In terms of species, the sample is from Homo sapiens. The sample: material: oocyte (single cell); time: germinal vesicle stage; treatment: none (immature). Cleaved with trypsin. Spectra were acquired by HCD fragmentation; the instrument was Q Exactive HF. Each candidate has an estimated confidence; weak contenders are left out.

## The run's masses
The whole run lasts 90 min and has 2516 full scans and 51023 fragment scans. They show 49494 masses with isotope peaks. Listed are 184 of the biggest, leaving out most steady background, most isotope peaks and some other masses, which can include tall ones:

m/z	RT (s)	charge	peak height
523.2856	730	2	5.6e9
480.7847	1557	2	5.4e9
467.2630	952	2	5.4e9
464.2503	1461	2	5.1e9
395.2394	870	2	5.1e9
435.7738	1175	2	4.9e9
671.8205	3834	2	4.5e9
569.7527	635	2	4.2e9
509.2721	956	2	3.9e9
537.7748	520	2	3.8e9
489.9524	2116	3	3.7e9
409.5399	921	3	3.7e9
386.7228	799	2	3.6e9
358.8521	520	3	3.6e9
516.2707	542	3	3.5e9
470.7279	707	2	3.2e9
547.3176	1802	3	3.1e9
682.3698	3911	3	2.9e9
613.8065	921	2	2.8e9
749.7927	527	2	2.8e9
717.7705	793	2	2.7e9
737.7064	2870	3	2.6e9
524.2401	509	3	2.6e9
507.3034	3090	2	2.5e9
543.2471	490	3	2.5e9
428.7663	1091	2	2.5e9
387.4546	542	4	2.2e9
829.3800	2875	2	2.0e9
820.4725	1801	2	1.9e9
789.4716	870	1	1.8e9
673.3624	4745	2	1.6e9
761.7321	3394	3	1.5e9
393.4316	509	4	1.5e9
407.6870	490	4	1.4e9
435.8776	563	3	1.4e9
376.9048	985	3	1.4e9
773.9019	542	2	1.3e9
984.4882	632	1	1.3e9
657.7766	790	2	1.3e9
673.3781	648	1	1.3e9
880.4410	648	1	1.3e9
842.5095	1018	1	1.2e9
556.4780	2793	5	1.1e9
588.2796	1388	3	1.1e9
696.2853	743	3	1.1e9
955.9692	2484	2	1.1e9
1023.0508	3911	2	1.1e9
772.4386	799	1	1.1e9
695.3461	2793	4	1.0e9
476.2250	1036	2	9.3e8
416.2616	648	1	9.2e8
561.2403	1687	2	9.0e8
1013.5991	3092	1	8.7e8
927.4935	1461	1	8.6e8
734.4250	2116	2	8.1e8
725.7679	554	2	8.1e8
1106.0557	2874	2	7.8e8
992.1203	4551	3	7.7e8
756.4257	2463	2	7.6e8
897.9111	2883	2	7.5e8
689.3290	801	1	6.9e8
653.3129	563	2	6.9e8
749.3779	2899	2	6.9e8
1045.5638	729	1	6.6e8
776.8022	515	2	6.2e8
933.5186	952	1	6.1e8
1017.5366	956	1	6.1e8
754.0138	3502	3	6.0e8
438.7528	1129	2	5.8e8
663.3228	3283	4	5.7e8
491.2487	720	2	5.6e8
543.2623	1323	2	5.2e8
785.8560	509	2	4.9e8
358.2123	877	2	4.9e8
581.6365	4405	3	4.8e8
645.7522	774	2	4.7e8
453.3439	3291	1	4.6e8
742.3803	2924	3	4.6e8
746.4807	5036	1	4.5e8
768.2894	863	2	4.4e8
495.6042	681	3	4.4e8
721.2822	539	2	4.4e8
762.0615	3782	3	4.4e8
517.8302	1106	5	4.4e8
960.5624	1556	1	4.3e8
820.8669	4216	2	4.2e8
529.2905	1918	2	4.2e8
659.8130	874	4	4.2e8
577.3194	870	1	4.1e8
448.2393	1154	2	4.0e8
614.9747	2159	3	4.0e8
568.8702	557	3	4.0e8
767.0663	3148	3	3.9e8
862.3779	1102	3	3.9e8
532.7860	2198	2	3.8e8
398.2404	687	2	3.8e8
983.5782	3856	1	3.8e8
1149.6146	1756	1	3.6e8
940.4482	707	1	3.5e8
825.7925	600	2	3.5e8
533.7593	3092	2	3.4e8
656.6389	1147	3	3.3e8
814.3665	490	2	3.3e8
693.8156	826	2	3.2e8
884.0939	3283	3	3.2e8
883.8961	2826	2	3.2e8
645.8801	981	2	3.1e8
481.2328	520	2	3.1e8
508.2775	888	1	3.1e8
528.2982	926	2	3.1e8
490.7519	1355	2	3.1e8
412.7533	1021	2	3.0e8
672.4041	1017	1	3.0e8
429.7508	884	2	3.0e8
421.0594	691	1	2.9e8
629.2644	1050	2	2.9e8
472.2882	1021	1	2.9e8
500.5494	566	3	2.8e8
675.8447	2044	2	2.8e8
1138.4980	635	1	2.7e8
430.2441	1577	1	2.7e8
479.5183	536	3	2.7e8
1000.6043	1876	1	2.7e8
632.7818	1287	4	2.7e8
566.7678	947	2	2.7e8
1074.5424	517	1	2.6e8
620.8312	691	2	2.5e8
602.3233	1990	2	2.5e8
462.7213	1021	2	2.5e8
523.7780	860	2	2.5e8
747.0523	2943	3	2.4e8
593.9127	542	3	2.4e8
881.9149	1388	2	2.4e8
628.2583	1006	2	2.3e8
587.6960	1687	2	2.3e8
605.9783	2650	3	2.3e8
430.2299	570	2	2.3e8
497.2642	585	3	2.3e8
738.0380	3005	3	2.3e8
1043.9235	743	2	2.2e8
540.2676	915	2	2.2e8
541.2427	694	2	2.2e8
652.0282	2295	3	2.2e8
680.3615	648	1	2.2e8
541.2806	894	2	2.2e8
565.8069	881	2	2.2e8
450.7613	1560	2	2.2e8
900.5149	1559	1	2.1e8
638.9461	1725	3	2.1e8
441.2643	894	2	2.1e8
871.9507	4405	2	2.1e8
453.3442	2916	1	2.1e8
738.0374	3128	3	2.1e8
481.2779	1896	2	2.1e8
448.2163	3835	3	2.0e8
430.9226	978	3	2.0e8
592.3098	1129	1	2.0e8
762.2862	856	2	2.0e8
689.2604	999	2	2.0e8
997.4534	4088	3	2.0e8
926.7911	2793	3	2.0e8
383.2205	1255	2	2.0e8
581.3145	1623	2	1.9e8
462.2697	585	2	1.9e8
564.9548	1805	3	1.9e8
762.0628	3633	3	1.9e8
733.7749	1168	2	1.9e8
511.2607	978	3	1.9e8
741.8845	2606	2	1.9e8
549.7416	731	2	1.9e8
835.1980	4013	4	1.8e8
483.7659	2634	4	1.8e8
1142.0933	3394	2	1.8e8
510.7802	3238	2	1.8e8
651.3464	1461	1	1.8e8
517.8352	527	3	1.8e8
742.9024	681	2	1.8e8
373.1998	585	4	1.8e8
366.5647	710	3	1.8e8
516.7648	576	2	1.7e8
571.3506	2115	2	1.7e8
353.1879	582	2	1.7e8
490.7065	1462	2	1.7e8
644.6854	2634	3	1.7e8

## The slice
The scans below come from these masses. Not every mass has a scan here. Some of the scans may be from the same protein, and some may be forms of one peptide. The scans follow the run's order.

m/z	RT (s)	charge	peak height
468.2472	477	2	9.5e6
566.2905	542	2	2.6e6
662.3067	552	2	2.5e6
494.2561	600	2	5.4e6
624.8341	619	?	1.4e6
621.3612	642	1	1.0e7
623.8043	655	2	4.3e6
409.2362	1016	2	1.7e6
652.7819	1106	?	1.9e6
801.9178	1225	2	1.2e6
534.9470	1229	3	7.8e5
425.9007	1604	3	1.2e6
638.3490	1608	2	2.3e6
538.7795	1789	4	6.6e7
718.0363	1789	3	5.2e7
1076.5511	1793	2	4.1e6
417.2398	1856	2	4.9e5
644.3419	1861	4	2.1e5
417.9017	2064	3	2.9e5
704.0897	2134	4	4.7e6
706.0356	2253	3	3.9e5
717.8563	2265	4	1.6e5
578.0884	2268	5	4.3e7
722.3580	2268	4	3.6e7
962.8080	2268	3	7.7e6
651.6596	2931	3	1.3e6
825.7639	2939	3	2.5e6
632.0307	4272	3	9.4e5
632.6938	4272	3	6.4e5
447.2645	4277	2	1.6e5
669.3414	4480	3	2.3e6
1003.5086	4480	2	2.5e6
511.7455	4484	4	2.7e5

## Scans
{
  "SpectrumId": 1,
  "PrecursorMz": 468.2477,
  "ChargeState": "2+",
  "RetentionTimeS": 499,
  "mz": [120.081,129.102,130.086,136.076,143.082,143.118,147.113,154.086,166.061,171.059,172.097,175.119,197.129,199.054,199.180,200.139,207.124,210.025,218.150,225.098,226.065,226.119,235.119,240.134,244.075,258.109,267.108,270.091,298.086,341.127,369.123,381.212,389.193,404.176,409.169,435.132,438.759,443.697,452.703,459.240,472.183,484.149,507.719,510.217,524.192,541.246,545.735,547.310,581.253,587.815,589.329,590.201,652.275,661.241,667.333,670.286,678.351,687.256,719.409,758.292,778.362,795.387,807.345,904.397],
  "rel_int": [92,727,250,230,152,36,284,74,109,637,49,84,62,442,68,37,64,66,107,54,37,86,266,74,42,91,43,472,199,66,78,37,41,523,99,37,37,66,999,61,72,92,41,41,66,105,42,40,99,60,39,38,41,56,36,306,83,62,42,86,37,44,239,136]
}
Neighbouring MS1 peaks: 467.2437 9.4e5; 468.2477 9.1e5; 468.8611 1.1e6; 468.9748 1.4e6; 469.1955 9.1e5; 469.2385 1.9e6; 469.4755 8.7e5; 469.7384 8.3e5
Peak labels: y1 (147.113), y2 (218.150), y5 (547.310), y6 (678.351), y1-H2O (129.102), y1-NH3 (130.086), y2-H2O (200.139), b2-H2O (240.134), prec-H2O^2 (459.240)
ID: EKMDLTAK (highly likely, 90%)
Source protein: Malate dehydrogenase, cytoplasmic (MDH1, P40925)

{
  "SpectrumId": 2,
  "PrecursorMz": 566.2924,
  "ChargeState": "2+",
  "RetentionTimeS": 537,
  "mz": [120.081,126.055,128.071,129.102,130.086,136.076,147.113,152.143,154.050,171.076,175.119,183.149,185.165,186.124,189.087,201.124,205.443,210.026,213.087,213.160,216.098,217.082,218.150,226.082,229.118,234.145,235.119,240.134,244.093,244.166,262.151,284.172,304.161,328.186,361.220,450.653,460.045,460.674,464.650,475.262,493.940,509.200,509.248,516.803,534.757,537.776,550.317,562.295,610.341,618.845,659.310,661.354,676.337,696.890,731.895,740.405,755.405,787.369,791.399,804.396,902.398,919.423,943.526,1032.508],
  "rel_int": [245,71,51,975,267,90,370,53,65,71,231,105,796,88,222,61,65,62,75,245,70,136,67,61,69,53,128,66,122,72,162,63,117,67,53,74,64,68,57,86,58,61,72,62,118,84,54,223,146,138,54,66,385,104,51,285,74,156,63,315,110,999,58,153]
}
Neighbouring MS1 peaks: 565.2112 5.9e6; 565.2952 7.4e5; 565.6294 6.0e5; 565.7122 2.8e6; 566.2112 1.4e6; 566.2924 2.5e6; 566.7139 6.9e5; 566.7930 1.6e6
Peak labels: y1 (175.119), y2 (262.151), y3 (361.220), y4 (475.262), y5 (562.295), y6 (676.337), y7 (804.396), y8 (919.423), y9 (1032.508), b2 (213.160), b3 (328.186), y6-NH3 (659.310), y7-NH3 (787.369), y8-NH3 (902.398), a2 (185.165), LD-CO internal (201.124), DQ-CO internal (216.098), LD internal (229.118), DQ internal (244.093)
ID: VLDQNSNVSR (almost certain, 99%)
Source protein: Major vault protein (MVP, Q14764)

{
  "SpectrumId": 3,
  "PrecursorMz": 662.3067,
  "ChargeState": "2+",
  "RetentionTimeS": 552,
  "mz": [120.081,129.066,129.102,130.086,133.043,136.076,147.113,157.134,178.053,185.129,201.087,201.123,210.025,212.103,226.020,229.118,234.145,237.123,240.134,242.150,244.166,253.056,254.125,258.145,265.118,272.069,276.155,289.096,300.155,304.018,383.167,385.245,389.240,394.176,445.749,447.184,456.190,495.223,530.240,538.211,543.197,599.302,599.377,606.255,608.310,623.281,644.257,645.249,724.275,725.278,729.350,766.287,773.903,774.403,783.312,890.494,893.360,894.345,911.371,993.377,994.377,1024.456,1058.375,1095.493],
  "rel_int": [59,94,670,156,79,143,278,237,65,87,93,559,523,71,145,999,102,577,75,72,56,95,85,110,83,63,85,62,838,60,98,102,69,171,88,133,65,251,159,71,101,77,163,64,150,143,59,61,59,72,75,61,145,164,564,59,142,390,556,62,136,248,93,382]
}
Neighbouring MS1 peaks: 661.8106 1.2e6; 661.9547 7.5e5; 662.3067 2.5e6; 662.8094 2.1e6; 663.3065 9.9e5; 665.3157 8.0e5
Peak labels: y1 (147.113), y2 (234.145), y3 (394.176), y4 (495.223), y5 (623.281), y6 (783.312), y7 (911.371), y7^2 (456.190), y8 (1024.456), y9 (1095.493), b2 (229.118), b3 (300.155), y1-H2O (129.102), y1-NH3 (130.086), y5-NH3 (606.255), y6-NH3 (766.287), y7-H2O (893.360), y7-NH3 (894.345), y7-H2O^2 (447.184), a2 (201.123), AI-CO internal (157.134), AI internal (185.129), EA internal (201.087), IQ internal (242.150), QC(cam) internal (289.096), IQC(cam)Q internal (530.240), imm C(cam) (133.043)
ID: VEAIQC(cam)QTC(cam)SK (almost certain, 99%)
Source protein: Protein ZAR1-like (ZAR1L, A6NP61)

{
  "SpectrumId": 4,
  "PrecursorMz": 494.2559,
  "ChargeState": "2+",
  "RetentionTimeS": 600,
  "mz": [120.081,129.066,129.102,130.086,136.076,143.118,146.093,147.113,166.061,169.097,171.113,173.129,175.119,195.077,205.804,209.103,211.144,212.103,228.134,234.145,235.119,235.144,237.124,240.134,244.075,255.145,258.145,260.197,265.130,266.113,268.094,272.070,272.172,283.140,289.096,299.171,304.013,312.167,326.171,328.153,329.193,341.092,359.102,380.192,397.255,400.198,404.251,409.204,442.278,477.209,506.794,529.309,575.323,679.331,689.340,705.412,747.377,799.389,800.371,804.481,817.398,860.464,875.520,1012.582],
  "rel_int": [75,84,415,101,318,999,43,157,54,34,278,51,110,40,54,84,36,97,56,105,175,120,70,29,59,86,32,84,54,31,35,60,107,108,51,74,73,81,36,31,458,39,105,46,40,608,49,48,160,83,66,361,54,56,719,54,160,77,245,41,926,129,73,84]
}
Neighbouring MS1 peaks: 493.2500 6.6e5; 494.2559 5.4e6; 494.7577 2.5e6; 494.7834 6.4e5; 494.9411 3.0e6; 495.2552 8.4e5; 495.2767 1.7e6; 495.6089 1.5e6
Peak labels: y1 (175.119), y2 (272.172), y3 (329.193), y4 (442.278), y5 (529.309), y6 (689.340), y7 (817.398), y7^2 (409.204), b2 (171.113), b3 (299.171), y2-NH3 (255.145), y3-NH3 (312.167), y7-H2O (799.389), y7-NH3 (800.371), y7-H2O^2 (400.198), a2 (143.118), VQ internal (228.134), SLG-H2O internal (240.134), SLG internal (258.145), QC(cam) internal (289.096)
ID: AVQC(cam)SLGPR (almost certain, 99%)
Source protein: Protein ZAR1-like (ZAR1L, A6NP61)
Likely co-fragmented peptide: VYAHHAVSTLGISK, charge 3, m/z 494.94; its peaks: y1 (147.113), y2 (234.145), y4 (404.251), b6 (679.331), y7 (705.412), y8 (804.481), y9 (875.520), y10 (1012.582)

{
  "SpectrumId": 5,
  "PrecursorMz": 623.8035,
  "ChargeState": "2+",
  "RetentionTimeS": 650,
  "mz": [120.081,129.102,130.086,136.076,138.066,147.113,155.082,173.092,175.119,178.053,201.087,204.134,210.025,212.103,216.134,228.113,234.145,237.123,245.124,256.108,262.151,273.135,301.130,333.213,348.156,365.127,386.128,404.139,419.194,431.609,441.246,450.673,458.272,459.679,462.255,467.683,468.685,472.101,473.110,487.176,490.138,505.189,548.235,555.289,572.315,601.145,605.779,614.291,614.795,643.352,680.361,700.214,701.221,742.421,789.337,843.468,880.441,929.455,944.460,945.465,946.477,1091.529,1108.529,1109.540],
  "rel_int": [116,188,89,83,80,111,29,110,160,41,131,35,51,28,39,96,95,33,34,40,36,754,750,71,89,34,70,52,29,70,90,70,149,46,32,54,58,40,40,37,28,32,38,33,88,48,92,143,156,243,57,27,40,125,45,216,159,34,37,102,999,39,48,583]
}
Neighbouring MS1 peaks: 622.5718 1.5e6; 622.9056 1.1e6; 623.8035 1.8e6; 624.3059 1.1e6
Peak labels: y1 (175.119), y2 (262.151), y4 (458.272), y5 (572.315), y6 (643.352), y7 (742.421), y8 (843.468), y9 (946.477), y10 (1109.540), b2 (301.130), b3 (404.139), b4 (505.189), b7 (789.337), y2-NH3 (245.124), y4-NH3 (441.246), y5-NH3 (555.289), y9-NH3 (929.455), y10-H2O (1091.529), b3-H2O (386.128), b4-H2O (487.176), a2 (273.135), prec-H2O^2 (614.795), NP internal (212.103), imm Y (136.076)
ID: HYCTVANPVSR (almost certain, 99%)
Source protein: Major vault protein (MVP, Q14764)

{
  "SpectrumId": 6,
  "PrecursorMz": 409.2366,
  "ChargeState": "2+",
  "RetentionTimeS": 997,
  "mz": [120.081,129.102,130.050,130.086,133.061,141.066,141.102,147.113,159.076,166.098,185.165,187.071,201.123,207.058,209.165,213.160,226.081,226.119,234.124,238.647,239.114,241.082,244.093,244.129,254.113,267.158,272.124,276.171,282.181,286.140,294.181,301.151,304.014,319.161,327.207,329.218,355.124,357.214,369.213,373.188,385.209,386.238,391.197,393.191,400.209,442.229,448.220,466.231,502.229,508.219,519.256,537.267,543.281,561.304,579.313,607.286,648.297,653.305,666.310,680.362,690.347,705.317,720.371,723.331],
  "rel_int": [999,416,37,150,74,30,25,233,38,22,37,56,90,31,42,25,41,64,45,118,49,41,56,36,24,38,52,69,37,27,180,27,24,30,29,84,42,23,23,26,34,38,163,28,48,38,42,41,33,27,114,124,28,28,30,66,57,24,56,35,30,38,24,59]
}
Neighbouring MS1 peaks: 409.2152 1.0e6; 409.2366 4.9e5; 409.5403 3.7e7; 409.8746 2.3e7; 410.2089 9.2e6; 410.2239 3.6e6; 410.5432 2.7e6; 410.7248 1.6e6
Peak labels: no ion series assigned
ID: none found
Several fragments fit a peptide of similar m/z: FKDLGEENFK, charge 3, m/z 409.54; its peaks: y1 (147.113), b2 (276.171), y2 (294.181), b3 (391.197), y4 (537.267), b5 (561.304), y5 (666.310), b6 (690.347), y6 (723.331)

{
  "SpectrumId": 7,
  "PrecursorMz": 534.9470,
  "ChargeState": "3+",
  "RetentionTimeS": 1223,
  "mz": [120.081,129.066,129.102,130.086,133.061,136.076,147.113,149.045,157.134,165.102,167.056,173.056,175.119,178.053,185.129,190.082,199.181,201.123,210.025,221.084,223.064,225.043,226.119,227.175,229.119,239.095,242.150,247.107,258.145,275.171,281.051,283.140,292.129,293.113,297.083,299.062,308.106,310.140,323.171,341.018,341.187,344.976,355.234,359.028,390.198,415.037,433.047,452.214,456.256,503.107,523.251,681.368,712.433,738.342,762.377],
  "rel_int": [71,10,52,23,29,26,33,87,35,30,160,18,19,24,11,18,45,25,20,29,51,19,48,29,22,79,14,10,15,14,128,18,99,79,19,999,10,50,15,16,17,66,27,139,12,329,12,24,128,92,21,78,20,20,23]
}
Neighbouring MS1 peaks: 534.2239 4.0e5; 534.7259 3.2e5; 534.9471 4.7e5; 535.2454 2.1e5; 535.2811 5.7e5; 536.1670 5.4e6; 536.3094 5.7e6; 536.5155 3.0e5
Peak labels: y1 (175.119), y4 (456.256), y6 (681.368), y6^2 (341.187), b2 (185.129), a2 (157.134)
ID: ALPGPAEASQPQPPSR (highly likely, 90%)
Source protein: Protein ZAR1-like (ZAR1L, A6NP61)

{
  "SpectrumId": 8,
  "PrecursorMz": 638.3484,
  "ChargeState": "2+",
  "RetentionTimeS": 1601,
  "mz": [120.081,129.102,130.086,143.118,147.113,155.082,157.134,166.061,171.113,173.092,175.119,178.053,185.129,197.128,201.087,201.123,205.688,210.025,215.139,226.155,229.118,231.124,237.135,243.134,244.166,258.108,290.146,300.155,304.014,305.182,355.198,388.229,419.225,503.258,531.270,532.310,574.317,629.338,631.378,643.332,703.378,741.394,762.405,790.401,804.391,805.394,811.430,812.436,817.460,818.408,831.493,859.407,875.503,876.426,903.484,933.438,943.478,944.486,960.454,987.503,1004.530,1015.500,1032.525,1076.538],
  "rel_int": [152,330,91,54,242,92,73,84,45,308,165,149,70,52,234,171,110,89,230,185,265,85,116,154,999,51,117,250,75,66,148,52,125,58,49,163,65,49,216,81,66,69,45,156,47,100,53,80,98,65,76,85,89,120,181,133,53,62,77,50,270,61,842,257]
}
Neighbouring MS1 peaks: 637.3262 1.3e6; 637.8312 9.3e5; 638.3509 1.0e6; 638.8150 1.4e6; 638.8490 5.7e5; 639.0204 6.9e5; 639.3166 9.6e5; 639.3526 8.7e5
Peak labels: y1 (147.113), y2 (244.166), b5 (643.332), b6 (790.401), b7 (903.484), b8 (1032.525), y1-H2O (129.102), y1-NH3 (130.086), y2-H2O (226.155), y3-H2O (355.198), y8-H2O (1004.530), y8-NH3^2 (503.258), b2-NH3 (237.135), b8-NH3 (1015.500), a6 (762.405), prec-H2O^2 (629.338), imm F (120.081)
ID: RPNFQFLEPK (almost certain, 99%)
Source protein: Protein ZAR1-like (ZAR1L, A6NP61)
Likely co-fragmented peptide: AEGDSWVLNGTK, charge 2, m/z 638.81; its peaks: b2 (201.087), b3 (258.108), y3 (305.182), y4 (419.225), y5 (532.310), y6 (631.378), y7 (817.460), y10 (1076.538)

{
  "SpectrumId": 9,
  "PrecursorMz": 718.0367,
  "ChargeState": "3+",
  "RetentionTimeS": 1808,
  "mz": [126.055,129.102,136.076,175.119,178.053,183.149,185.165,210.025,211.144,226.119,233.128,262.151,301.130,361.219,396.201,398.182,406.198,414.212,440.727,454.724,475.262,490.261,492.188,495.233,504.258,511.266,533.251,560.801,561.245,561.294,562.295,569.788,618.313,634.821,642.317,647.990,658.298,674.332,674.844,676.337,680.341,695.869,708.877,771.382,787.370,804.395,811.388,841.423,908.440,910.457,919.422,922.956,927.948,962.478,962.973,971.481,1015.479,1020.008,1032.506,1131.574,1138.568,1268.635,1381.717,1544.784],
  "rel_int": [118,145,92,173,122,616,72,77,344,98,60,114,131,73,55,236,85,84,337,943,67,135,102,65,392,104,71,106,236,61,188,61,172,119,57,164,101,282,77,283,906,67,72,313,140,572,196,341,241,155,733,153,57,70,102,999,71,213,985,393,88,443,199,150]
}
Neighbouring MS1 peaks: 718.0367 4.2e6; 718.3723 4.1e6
Against scan 2, the neutral mass is about 1020.52 Da heavier. Shared peaks include scan 2's y2, y3, y4, y5, y6, y7, y8 and y9.
Peak labels: y1 (175.119), y2 (262.151), y3 (361.219), y4 (475.262), y5 (562.295), y6 (676.337), y7 (804.395), y8 (919.422), y9 (1032.506), y10 (1131.574), y11 (1268.635), y11^2 (634.821), y12 (1381.717), y13 (1544.784), y14^2 (841.423), y15^2 (922.956), y16^2 (971.481), y16^3 (647.990), y17^2 (1020.008), y17^3 (680.341), b2 (211.144), b6 (771.382), b8^2 (511.266), b9^2 (560.801), y7-NH3 (787.370), y9-NH3 (1015.479), y16-H2O^2 (962.478), y16-NH3^2 (962.973), a2 (183.149), YH internal (301.130), PYH internal (398.182), HYI internal (414.212), PPYH internal (495.233), PYHY internal (561.245), PPYHY internal (658.298), PYHYI internal (674.332), PYHYIH internal (811.388), imm Y (136.076)
ID: IPPYHYIHVLDQNSNVSR (almost certain, 99%)
Source protein: Major vault protein (MVP, Q14764)

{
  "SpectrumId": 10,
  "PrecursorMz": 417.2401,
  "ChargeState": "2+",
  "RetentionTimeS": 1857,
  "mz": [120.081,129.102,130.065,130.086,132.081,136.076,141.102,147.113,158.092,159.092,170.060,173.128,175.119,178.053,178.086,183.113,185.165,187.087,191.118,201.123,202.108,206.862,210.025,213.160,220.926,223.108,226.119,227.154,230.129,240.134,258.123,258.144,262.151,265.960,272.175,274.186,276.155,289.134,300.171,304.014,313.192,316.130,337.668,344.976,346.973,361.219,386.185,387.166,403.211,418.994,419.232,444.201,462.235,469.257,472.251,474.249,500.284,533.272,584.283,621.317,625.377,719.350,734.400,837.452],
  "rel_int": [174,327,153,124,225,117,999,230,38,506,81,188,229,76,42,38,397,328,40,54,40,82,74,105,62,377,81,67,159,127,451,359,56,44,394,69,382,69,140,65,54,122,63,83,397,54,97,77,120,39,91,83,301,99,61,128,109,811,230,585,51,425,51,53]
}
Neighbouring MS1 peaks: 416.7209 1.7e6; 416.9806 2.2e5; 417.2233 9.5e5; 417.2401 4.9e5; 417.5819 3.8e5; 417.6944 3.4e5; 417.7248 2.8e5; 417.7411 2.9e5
Peak labels: y1 (175.119), y3 (403.211), y4 (474.249), y5 (621.317), y6 (734.400), b2 (213.160), y1-NH3 (158.092), y2-NH3 (289.134), y3-NH3 (386.185), a2 (185.165), imm F (120.081)
ID: VLFAPMR (almost certain, 99%)
Source protein: Major vault protein (MVP, Q14764)

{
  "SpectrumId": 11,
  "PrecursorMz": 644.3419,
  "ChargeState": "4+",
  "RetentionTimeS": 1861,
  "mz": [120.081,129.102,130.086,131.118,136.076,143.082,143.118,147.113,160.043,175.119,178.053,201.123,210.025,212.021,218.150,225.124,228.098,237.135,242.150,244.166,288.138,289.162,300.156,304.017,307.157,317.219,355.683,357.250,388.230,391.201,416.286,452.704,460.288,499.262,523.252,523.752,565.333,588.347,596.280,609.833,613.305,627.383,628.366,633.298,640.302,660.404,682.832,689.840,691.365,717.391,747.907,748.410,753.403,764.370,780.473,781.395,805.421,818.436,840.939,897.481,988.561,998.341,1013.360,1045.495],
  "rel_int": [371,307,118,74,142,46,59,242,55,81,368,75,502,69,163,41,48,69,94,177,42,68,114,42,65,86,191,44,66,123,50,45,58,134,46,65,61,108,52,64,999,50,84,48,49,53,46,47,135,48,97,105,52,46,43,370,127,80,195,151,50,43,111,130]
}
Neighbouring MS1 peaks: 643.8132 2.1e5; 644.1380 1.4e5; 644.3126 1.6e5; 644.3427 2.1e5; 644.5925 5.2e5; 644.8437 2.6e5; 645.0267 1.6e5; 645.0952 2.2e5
Peak labels: y1 (147.113), y2 (218.150), y3 (317.219), y4 (416.286), y7 (780.473), y9 (988.561), y11^2 (609.833), y12^2 (691.365), y13^2 (747.907), y14^2 (805.421), y15^2 (840.939), y16^2 (897.481), b4 (499.262), b5 (613.305), b5^2 (307.157), b6^2 (355.683), b7 (781.395), b7^2 (391.201), y1-H2O (129.102), y1-NH3 (130.086), y2-NH3 (201.123), b5-NH3 (596.280), b7-NH3 (764.370), a7 (753.403), LAD internal (300.156), imm Y (136.076), y13^2 isotope (748.410)
ID: RNIDNPALADIYTEHAHQVVVAK (almost certain, 99%)
Source protein: WD repeat-containing protein 1 (WDR1, O75083)

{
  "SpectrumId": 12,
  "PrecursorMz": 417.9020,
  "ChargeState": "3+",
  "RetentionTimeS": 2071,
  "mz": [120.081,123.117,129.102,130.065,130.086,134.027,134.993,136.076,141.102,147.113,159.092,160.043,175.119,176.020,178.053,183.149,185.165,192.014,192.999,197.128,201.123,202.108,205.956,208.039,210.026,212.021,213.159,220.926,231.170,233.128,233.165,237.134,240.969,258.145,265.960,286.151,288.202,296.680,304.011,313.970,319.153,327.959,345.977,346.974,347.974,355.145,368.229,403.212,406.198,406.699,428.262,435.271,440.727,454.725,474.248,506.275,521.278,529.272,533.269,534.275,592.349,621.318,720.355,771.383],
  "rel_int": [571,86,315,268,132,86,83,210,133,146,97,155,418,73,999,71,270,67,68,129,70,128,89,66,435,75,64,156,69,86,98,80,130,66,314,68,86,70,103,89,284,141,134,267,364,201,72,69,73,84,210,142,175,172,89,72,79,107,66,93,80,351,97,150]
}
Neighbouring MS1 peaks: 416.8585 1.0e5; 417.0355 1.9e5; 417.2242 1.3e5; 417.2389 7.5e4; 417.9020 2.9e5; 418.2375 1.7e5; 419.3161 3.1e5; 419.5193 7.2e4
Against scan 9, this peptide measures about 900.40 Da lighter. The peaks in common include that scan's b6. Shifted by that mass, divided by the ion's charge: scan 9's y10 to 231.170 (y2 here), y11 to 368.229 (y3 here), y16^2 to 521.278 (y8^2 here).
Peak labels: y2 (231.170), y3 (368.229), y8^2 (521.278), b6 (771.383), y2-H2O (213.159), a2 (183.149), imm Y (136.076)
ID: IPPYHYIHVL (about even, 55%)
Source protein: Major vault protein (MVP, Q14764), if the peptide is right

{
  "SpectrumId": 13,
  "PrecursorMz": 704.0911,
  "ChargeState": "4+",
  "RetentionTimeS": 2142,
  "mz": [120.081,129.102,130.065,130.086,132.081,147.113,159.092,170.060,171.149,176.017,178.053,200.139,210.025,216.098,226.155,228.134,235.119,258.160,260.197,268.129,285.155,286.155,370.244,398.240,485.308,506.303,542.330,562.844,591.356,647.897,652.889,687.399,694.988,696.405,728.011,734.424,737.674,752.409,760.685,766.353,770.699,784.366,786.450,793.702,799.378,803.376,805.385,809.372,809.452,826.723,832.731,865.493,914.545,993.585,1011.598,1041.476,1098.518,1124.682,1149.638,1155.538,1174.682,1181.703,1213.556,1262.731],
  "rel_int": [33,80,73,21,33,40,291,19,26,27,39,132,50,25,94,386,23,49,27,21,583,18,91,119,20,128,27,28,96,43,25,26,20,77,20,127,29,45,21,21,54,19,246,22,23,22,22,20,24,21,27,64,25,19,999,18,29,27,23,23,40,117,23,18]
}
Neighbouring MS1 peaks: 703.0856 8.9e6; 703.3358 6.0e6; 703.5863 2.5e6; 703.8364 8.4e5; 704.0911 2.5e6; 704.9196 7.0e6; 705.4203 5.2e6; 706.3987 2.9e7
Peak labels: no ion series assigned
ID: unidentified
Several fragments fit a peptide of similar m/z: NLGIPKPFGPQIK, charge 2, m/z 704.92; its peaks: y1 (147.113), b2 (228.134), y2 (260.197), b3 (285.155), b4 (398.240), y4 (485.308), y5 (542.330), y7 (786.450), y8 (914.545), y9 (1011.598), y10 (1124.682), b11 (1149.638), y11 (1181.703), b12 (1262.731)

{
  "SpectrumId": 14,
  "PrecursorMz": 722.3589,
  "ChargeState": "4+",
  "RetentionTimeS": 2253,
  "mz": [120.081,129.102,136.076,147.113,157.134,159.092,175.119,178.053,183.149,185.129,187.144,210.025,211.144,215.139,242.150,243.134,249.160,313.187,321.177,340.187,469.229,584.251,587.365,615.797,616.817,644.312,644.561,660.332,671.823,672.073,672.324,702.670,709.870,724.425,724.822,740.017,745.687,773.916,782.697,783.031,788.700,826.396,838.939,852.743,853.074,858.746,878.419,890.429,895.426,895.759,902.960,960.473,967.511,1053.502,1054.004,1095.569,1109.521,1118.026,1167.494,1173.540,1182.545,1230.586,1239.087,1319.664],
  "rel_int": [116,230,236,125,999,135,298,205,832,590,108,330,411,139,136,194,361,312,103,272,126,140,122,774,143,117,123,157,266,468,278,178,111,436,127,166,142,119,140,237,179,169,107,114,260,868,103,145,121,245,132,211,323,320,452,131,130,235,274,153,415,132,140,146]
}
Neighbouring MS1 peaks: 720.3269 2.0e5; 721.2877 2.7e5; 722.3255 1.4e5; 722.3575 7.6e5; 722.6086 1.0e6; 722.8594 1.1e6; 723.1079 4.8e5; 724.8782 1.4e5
Peak labels: y1 (175.119), y4 (587.365), y5 (724.425), y5^3 (242.150), y8 (967.511), y9 (1095.569), y10^2 (616.817), y11 (1319.664), y11^2 (660.332), y12^2 (709.870), y13^2 (773.916), y15^2 (902.960), y16^2 (960.473), y18^2 (1053.502), y18^3 (702.670), y19^2 (1118.026), y19^3 (745.687), y20^2 (1182.545), y20^3 (788.700), y21^2 (1239.087), y21^3 (826.396), y22^3 (858.746), y22^4 (644.312), b2 (185.129), b3 (313.187), y19-NH3^2 (1109.521), y20-H2O^2 (1173.540), y21-NH3^2 (1230.586), a2 (157.134), PL-CO internal (183.149), PL internal (211.144), LE-CO internal (215.139), LE internal (243.134), PLE internal (340.187), PLEE internal (469.229), imm W (159.092), y22^4 isotope (644.561), y18^2 isotope (1054.004)
ID: ALQPLEEGEDEEKVSHQAGDHWLIR (almost certain, 99%)
Source protein: Major vault protein (MVP, Q14764)

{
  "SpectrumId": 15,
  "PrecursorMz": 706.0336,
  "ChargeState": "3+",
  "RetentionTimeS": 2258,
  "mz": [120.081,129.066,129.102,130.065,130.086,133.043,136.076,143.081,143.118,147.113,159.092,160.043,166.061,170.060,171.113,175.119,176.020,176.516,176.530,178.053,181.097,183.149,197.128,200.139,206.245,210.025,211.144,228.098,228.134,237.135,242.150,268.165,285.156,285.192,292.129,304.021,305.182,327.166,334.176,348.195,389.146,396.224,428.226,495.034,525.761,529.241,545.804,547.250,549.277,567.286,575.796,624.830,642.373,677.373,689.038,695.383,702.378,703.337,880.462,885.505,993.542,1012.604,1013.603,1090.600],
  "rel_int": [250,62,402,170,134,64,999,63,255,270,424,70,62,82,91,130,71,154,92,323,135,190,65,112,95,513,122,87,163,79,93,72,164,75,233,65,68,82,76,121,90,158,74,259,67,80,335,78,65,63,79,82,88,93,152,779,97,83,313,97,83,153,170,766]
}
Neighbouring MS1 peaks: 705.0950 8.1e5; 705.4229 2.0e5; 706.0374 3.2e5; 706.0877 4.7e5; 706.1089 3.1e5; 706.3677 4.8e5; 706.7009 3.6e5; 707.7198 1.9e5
Peak labels: y1 (147.113), y4 (428.226), y7 (695.383), y7^2 (348.195), y9 (880.462), y10 (993.542), y11 (1090.600), y11^2 (545.804), b2 (171.113), b3 (334.176), y1-H2O (129.102), y1-NH3 (130.086), y7-H2O (677.373), a2 (143.118), PLG internal (268.165), PLGQ internal (396.224), PGLSGH internal (549.277), imm Y (136.076)
ID: GLYQGYGSTVPLGQPGLSGHK (highly likely, 90%)
Source protein: Protein ZAR1-like (ZAR1L, A6NP61)

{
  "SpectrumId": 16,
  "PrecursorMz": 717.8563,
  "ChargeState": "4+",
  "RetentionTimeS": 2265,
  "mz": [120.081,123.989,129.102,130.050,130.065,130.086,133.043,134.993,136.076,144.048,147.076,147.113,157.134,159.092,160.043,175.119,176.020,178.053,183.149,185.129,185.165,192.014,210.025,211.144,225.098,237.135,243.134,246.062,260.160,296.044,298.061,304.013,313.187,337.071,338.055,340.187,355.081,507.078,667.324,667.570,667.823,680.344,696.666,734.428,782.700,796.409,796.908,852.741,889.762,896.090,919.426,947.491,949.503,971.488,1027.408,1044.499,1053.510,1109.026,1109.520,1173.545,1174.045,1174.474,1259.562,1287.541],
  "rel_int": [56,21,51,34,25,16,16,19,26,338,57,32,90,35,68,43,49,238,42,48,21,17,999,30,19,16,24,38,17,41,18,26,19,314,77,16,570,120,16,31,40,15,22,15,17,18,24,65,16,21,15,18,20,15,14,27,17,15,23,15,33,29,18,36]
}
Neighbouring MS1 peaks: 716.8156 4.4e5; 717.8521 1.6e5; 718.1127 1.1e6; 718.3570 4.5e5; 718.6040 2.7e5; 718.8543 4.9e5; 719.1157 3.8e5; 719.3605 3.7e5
Peak labels: no ion series assigned
ID: no reliable match

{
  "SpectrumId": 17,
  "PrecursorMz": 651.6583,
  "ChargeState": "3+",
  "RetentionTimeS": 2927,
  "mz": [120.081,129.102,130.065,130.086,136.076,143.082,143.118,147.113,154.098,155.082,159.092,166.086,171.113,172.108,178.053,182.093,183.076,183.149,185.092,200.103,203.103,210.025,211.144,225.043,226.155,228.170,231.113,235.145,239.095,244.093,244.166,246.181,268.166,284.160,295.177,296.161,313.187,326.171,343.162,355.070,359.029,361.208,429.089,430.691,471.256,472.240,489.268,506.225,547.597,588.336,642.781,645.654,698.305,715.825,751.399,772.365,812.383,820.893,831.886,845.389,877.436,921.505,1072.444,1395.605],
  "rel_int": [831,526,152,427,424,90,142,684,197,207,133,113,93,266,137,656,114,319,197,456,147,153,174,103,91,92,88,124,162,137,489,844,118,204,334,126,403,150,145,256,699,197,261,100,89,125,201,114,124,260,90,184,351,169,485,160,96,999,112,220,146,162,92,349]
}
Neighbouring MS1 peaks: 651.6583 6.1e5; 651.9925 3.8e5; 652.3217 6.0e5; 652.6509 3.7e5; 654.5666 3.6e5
Peak labels: y1 (147.113), y2 (246.181), y3 (361.208), y4 (489.268), y5 (588.336), y6 (751.399), y8 (921.505), y12^2 (715.825), y13^2 (772.365), y14^2 (820.893), y14^3 (547.597), y15^2 (877.436), b2 (200.103), b3 (313.187), y1-H2O (129.102), y1-NH3 (130.086), y2-H2O (228.170), y4-H2O (471.256), y4-NH3 (472.240), y14-NH3^2 (812.383), b2-H2O (182.093), b2-NH3 (183.076), b3-H2O (295.177), b3-NH3 (296.161), a2 (172.108), prec-H2O^3 (645.654), GI-CO internal (143.118), GI internal (171.113), IP-CO internal (183.149), IP internal (211.144), EN internal (244.093), PLD internal (326.171), VQD internal (343.162), YVQD internal (506.225), imm Y (136.076)
ID: QAIPLDENEGIYVQDVK with a sodium ion in place of a proton (+21.982 Da) (unlocalised) (highly likely, 90%)
Source protein: Major vault protein (MVP, Q14764)

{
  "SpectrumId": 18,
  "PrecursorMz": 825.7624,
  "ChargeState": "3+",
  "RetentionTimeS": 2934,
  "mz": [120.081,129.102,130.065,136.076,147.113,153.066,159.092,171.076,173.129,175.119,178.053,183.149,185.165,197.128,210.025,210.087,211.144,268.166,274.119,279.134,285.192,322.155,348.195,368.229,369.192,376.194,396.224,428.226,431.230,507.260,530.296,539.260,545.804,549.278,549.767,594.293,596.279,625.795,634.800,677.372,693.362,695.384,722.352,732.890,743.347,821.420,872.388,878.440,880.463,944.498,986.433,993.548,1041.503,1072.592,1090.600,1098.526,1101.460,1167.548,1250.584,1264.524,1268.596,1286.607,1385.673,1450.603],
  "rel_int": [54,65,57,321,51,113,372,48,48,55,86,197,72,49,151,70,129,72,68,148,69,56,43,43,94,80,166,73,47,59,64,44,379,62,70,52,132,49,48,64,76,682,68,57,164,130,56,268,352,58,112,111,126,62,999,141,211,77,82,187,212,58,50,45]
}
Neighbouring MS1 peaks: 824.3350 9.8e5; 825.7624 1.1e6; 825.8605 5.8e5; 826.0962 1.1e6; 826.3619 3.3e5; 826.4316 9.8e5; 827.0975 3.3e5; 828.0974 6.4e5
Relative to scan 15, the neutral mass is about 359.19 Da heavier. The peaks in common include scan 15's y1, y4, y7, y7^2, y9, y10, y11 and y11^2. Moved by the same mass: scan 15's b2 to 530.296 (b5 here), b3 to 693.362 (b6 here).
Peak labels: y1 (147.113), y4 (428.226), y7 (695.384), y7^2 (348.195), y9 (880.463), y10 (993.548), y11 (1090.600), y11^2 (545.804), b2 (197.128), b5 (530.296), b6 (693.362), b7 (821.420), b8 (878.440), b9 (1041.503), b10 (1098.526), b12 (1286.607), b13 (1385.673), y1-H2O (129.102), y7-H2O (677.372), y11-H2O (1072.592), b11-H2O (1167.548), b12-H2O (1268.596), PL-CO internal (183.149), PL internal (211.144), PLG internal (268.166), PLGQ internal (396.224), PYGL internal (431.230), PGLSGH internal (549.278), PYGLY internal (594.293), PYGLYQ internal (722.352), imm Y (136.076)
ID: VPYGLYQGYGSTVPLGQPGLSGHK (highly likely, 85%); or PVYGLYQGYGSTVPLGQPGLSGHK (less likely, 10%)
The peaks leave doubt about the order of one residue pair.
Source protein: Protein ZAR1-like (ZAR1L, A6NP61)

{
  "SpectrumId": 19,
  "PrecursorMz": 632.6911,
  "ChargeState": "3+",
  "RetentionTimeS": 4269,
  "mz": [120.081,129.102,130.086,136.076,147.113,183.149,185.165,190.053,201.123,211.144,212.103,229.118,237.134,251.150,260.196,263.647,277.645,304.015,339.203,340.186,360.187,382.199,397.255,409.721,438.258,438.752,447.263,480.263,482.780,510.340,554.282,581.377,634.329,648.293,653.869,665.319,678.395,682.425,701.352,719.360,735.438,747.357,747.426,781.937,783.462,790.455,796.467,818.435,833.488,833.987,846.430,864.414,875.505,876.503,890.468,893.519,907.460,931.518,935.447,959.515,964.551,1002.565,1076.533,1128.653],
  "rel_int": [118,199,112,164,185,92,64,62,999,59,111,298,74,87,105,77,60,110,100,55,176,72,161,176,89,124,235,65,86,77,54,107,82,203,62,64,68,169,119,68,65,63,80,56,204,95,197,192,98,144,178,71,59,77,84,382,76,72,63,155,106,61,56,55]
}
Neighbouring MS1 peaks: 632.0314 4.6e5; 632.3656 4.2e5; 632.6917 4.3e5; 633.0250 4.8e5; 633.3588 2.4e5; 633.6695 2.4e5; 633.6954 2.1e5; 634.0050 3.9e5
Peak labels: no ion series assigned
ID: not identified

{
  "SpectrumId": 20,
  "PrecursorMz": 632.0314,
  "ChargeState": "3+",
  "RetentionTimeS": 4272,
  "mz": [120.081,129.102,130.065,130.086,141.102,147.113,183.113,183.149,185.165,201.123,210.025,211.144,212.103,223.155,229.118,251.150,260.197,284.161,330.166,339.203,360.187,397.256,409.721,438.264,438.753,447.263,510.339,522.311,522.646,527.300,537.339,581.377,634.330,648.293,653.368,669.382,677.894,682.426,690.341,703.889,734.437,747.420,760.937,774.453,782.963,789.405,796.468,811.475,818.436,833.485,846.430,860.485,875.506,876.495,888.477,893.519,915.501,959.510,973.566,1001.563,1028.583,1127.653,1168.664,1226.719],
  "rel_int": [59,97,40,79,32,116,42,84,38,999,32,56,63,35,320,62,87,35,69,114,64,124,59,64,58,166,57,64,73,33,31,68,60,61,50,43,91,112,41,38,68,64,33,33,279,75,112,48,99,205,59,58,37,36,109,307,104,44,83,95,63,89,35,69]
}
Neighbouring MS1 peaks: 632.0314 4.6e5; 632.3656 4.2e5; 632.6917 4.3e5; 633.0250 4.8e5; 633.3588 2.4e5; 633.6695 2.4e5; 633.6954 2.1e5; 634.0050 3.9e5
Peak labels: no ion series assigned
ID: no confident match

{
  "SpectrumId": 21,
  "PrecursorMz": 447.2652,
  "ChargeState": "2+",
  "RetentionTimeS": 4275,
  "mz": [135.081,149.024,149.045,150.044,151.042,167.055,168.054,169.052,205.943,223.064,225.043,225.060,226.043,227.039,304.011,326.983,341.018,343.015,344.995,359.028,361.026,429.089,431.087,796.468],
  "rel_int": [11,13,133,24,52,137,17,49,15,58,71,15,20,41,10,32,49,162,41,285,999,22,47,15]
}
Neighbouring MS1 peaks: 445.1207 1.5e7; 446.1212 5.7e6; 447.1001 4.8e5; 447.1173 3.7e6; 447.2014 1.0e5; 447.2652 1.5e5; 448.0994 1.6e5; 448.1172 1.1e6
Peak labels: y7 (796.468)
ID: PNTALHLK (about even, 60%)
Source protein: Major vault protein (MVP, Q14764), if the peptide is right

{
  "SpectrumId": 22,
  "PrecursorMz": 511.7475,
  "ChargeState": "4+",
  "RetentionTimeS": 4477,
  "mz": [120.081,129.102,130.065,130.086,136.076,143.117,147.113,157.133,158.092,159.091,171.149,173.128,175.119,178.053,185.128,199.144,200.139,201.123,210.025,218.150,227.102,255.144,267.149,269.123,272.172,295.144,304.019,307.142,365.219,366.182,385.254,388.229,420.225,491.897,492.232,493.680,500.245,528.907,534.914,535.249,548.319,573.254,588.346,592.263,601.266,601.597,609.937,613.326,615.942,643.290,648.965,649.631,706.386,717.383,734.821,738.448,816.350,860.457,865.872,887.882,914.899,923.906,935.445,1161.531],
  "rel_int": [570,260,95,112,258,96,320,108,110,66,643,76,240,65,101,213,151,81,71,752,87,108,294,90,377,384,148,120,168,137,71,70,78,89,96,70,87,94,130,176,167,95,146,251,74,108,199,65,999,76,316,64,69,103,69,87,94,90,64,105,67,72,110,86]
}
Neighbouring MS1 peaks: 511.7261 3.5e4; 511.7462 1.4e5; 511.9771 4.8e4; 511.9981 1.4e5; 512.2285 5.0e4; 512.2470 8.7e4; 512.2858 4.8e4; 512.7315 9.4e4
Peak labels: y1 (175.119), y2 (272.172), y3 (385.254), y4 (548.319), y6 (706.386), y8 (860.457), y15^2 (887.882), b2 (199.144), y1-NH3 (158.092), y2-NH3 (255.144), y16-NH3^2 (914.899), a2 (171.149), imm F (120.081), imm Y (136.076), imm W (159.091)
ID: VVAGDEWLFEGPGTYIPR and a calcium ion in place of two protons (+37.947 Da), position not fixed by the fragments (about even, 40%)
Source protein: Major vault protein (MVP, Q14764), if the peptide is right

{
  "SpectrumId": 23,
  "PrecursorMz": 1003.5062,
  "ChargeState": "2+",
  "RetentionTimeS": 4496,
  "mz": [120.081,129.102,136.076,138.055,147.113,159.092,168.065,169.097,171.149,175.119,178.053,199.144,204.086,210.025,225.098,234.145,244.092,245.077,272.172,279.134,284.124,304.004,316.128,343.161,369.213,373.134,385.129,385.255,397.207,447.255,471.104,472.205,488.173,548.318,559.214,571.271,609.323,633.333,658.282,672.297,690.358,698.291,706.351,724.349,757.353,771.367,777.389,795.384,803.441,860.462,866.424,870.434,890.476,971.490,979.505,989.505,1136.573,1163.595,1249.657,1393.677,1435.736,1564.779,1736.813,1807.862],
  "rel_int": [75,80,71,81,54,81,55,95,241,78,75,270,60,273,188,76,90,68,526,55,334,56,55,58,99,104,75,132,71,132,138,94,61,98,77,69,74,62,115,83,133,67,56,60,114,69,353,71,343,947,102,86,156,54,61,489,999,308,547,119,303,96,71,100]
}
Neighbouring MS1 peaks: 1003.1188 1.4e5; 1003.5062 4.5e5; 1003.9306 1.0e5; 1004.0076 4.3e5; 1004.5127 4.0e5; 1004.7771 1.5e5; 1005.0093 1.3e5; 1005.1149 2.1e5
Peak labels: y1 (175.119), y2 (272.172), y3 (385.255), y4 (548.318), y7 (803.441), y8 (860.462), y9 (989.505), y10 (1136.573), y11 (1249.657), y12 (1435.736), y13 (1564.779), y15 (1736.813), y16 (1807.862), b2 (199.144), b6 (571.271), b7 (757.353), b8 (870.434), y9-H2O (971.490), a2 (171.149), AGD internal (244.092), DE internal (245.077), EGP internal (284.124), EW internal (316.128), VAGD internal (343.161), AGDE internal (373.134), imm F (120.081), imm Y (136.076), imm W (159.092)
ID: VVAGDEWLFEGPGTYIPR (almost certain, 99%)
Source protein: Major vault protein (MVP, Q14764)

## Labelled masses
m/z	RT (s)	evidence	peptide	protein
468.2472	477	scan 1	EKMDLTAK	MDH1
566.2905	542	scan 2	VLDQNSNVSR	MVP
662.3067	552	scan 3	VEAIQC(cam)QTC(cam)SK	ZAR1L
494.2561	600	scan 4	AVQC(cam)SLGPR	ZAR1L
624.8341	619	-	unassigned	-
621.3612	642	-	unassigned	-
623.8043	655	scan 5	HYCTVANPVSR	MVP
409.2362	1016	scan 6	unassigned	-
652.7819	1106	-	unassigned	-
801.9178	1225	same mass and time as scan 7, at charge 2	ALPGPAEASQPQPPSR	ZAR1L
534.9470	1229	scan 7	ALPGPAEASQPQPPSR	ZAR1L
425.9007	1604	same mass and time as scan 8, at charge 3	RPNFQFLEPK	ZAR1L
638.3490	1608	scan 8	RPNFQFLEPK	ZAR1L
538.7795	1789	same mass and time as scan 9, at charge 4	IPPYHYIHVLDQNSNVSR	MVP
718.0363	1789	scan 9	IPPYHYIHVLDQNSNVSR	MVP
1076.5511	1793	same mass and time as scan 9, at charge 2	IPPYHYIHVLDQNSNVSR	MVP
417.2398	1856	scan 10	VLFAPMR	MVP
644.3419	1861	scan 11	RNIDNPALADIYTEHAHQVVVAK	WDR1
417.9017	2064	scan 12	IPPYHYIHVL (uncertain)	MVP, if the peptide is right
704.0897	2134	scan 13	unassigned	-
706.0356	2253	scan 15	GLYQGYGSTVPLGQPGLSGHK	ZAR1L
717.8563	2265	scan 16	unassigned	-
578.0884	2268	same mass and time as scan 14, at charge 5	ALQPLEEGEDEEKVSHQAGDHWLIR	MVP
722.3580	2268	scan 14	ALQPLEEGEDEEKVSHQAGDHWLIR	MVP
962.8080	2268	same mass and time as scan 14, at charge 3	ALQPLEEGEDEEKVSHQAGDHWLIR	MVP
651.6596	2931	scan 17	QAIPLDENEGIYVQDVK plus a sodium ion in place of a proton (+21.982 Da), site not determined	MVP
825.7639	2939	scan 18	VPYGLYQGYGSTVPLGQPGLSGHK	ZAR1L
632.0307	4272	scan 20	unassigned	-
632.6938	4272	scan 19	unassigned	-
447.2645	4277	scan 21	PNTALHLK (uncertain)	MVP, if the peptide is right
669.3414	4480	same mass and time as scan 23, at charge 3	VVAGDEWLFEGPGTYIPR	MVP
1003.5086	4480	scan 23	VVAGDEWLFEGPGTYIPR	MVP
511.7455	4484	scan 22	VVAGDEWLFEGPGTYIPR, carrying a calcium ion in place of two protons (+37.947 Da) at an undetermined site (only a guess)	MVP, if the peptide is right

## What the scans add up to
- Scans 2, 5, 9, 10, 14, 17 and 23: 7 peptides of Major vault protein (MVP, Q14764). These scans cover residues 10-27, 43-49, 57-67, 137-154, 336-360 and 378-394 of its 893 residues. Scans 12, 21 and 22 may belong here too.
- Scans 3, 4, 7, 8, 15 and 18: 6 peptides of Protein ZAR1-like (ZAR1L, A6NP61). These scans cover residues 7-30, 102-110, 156-171, 214-223 and 268-278 of its 321 residues.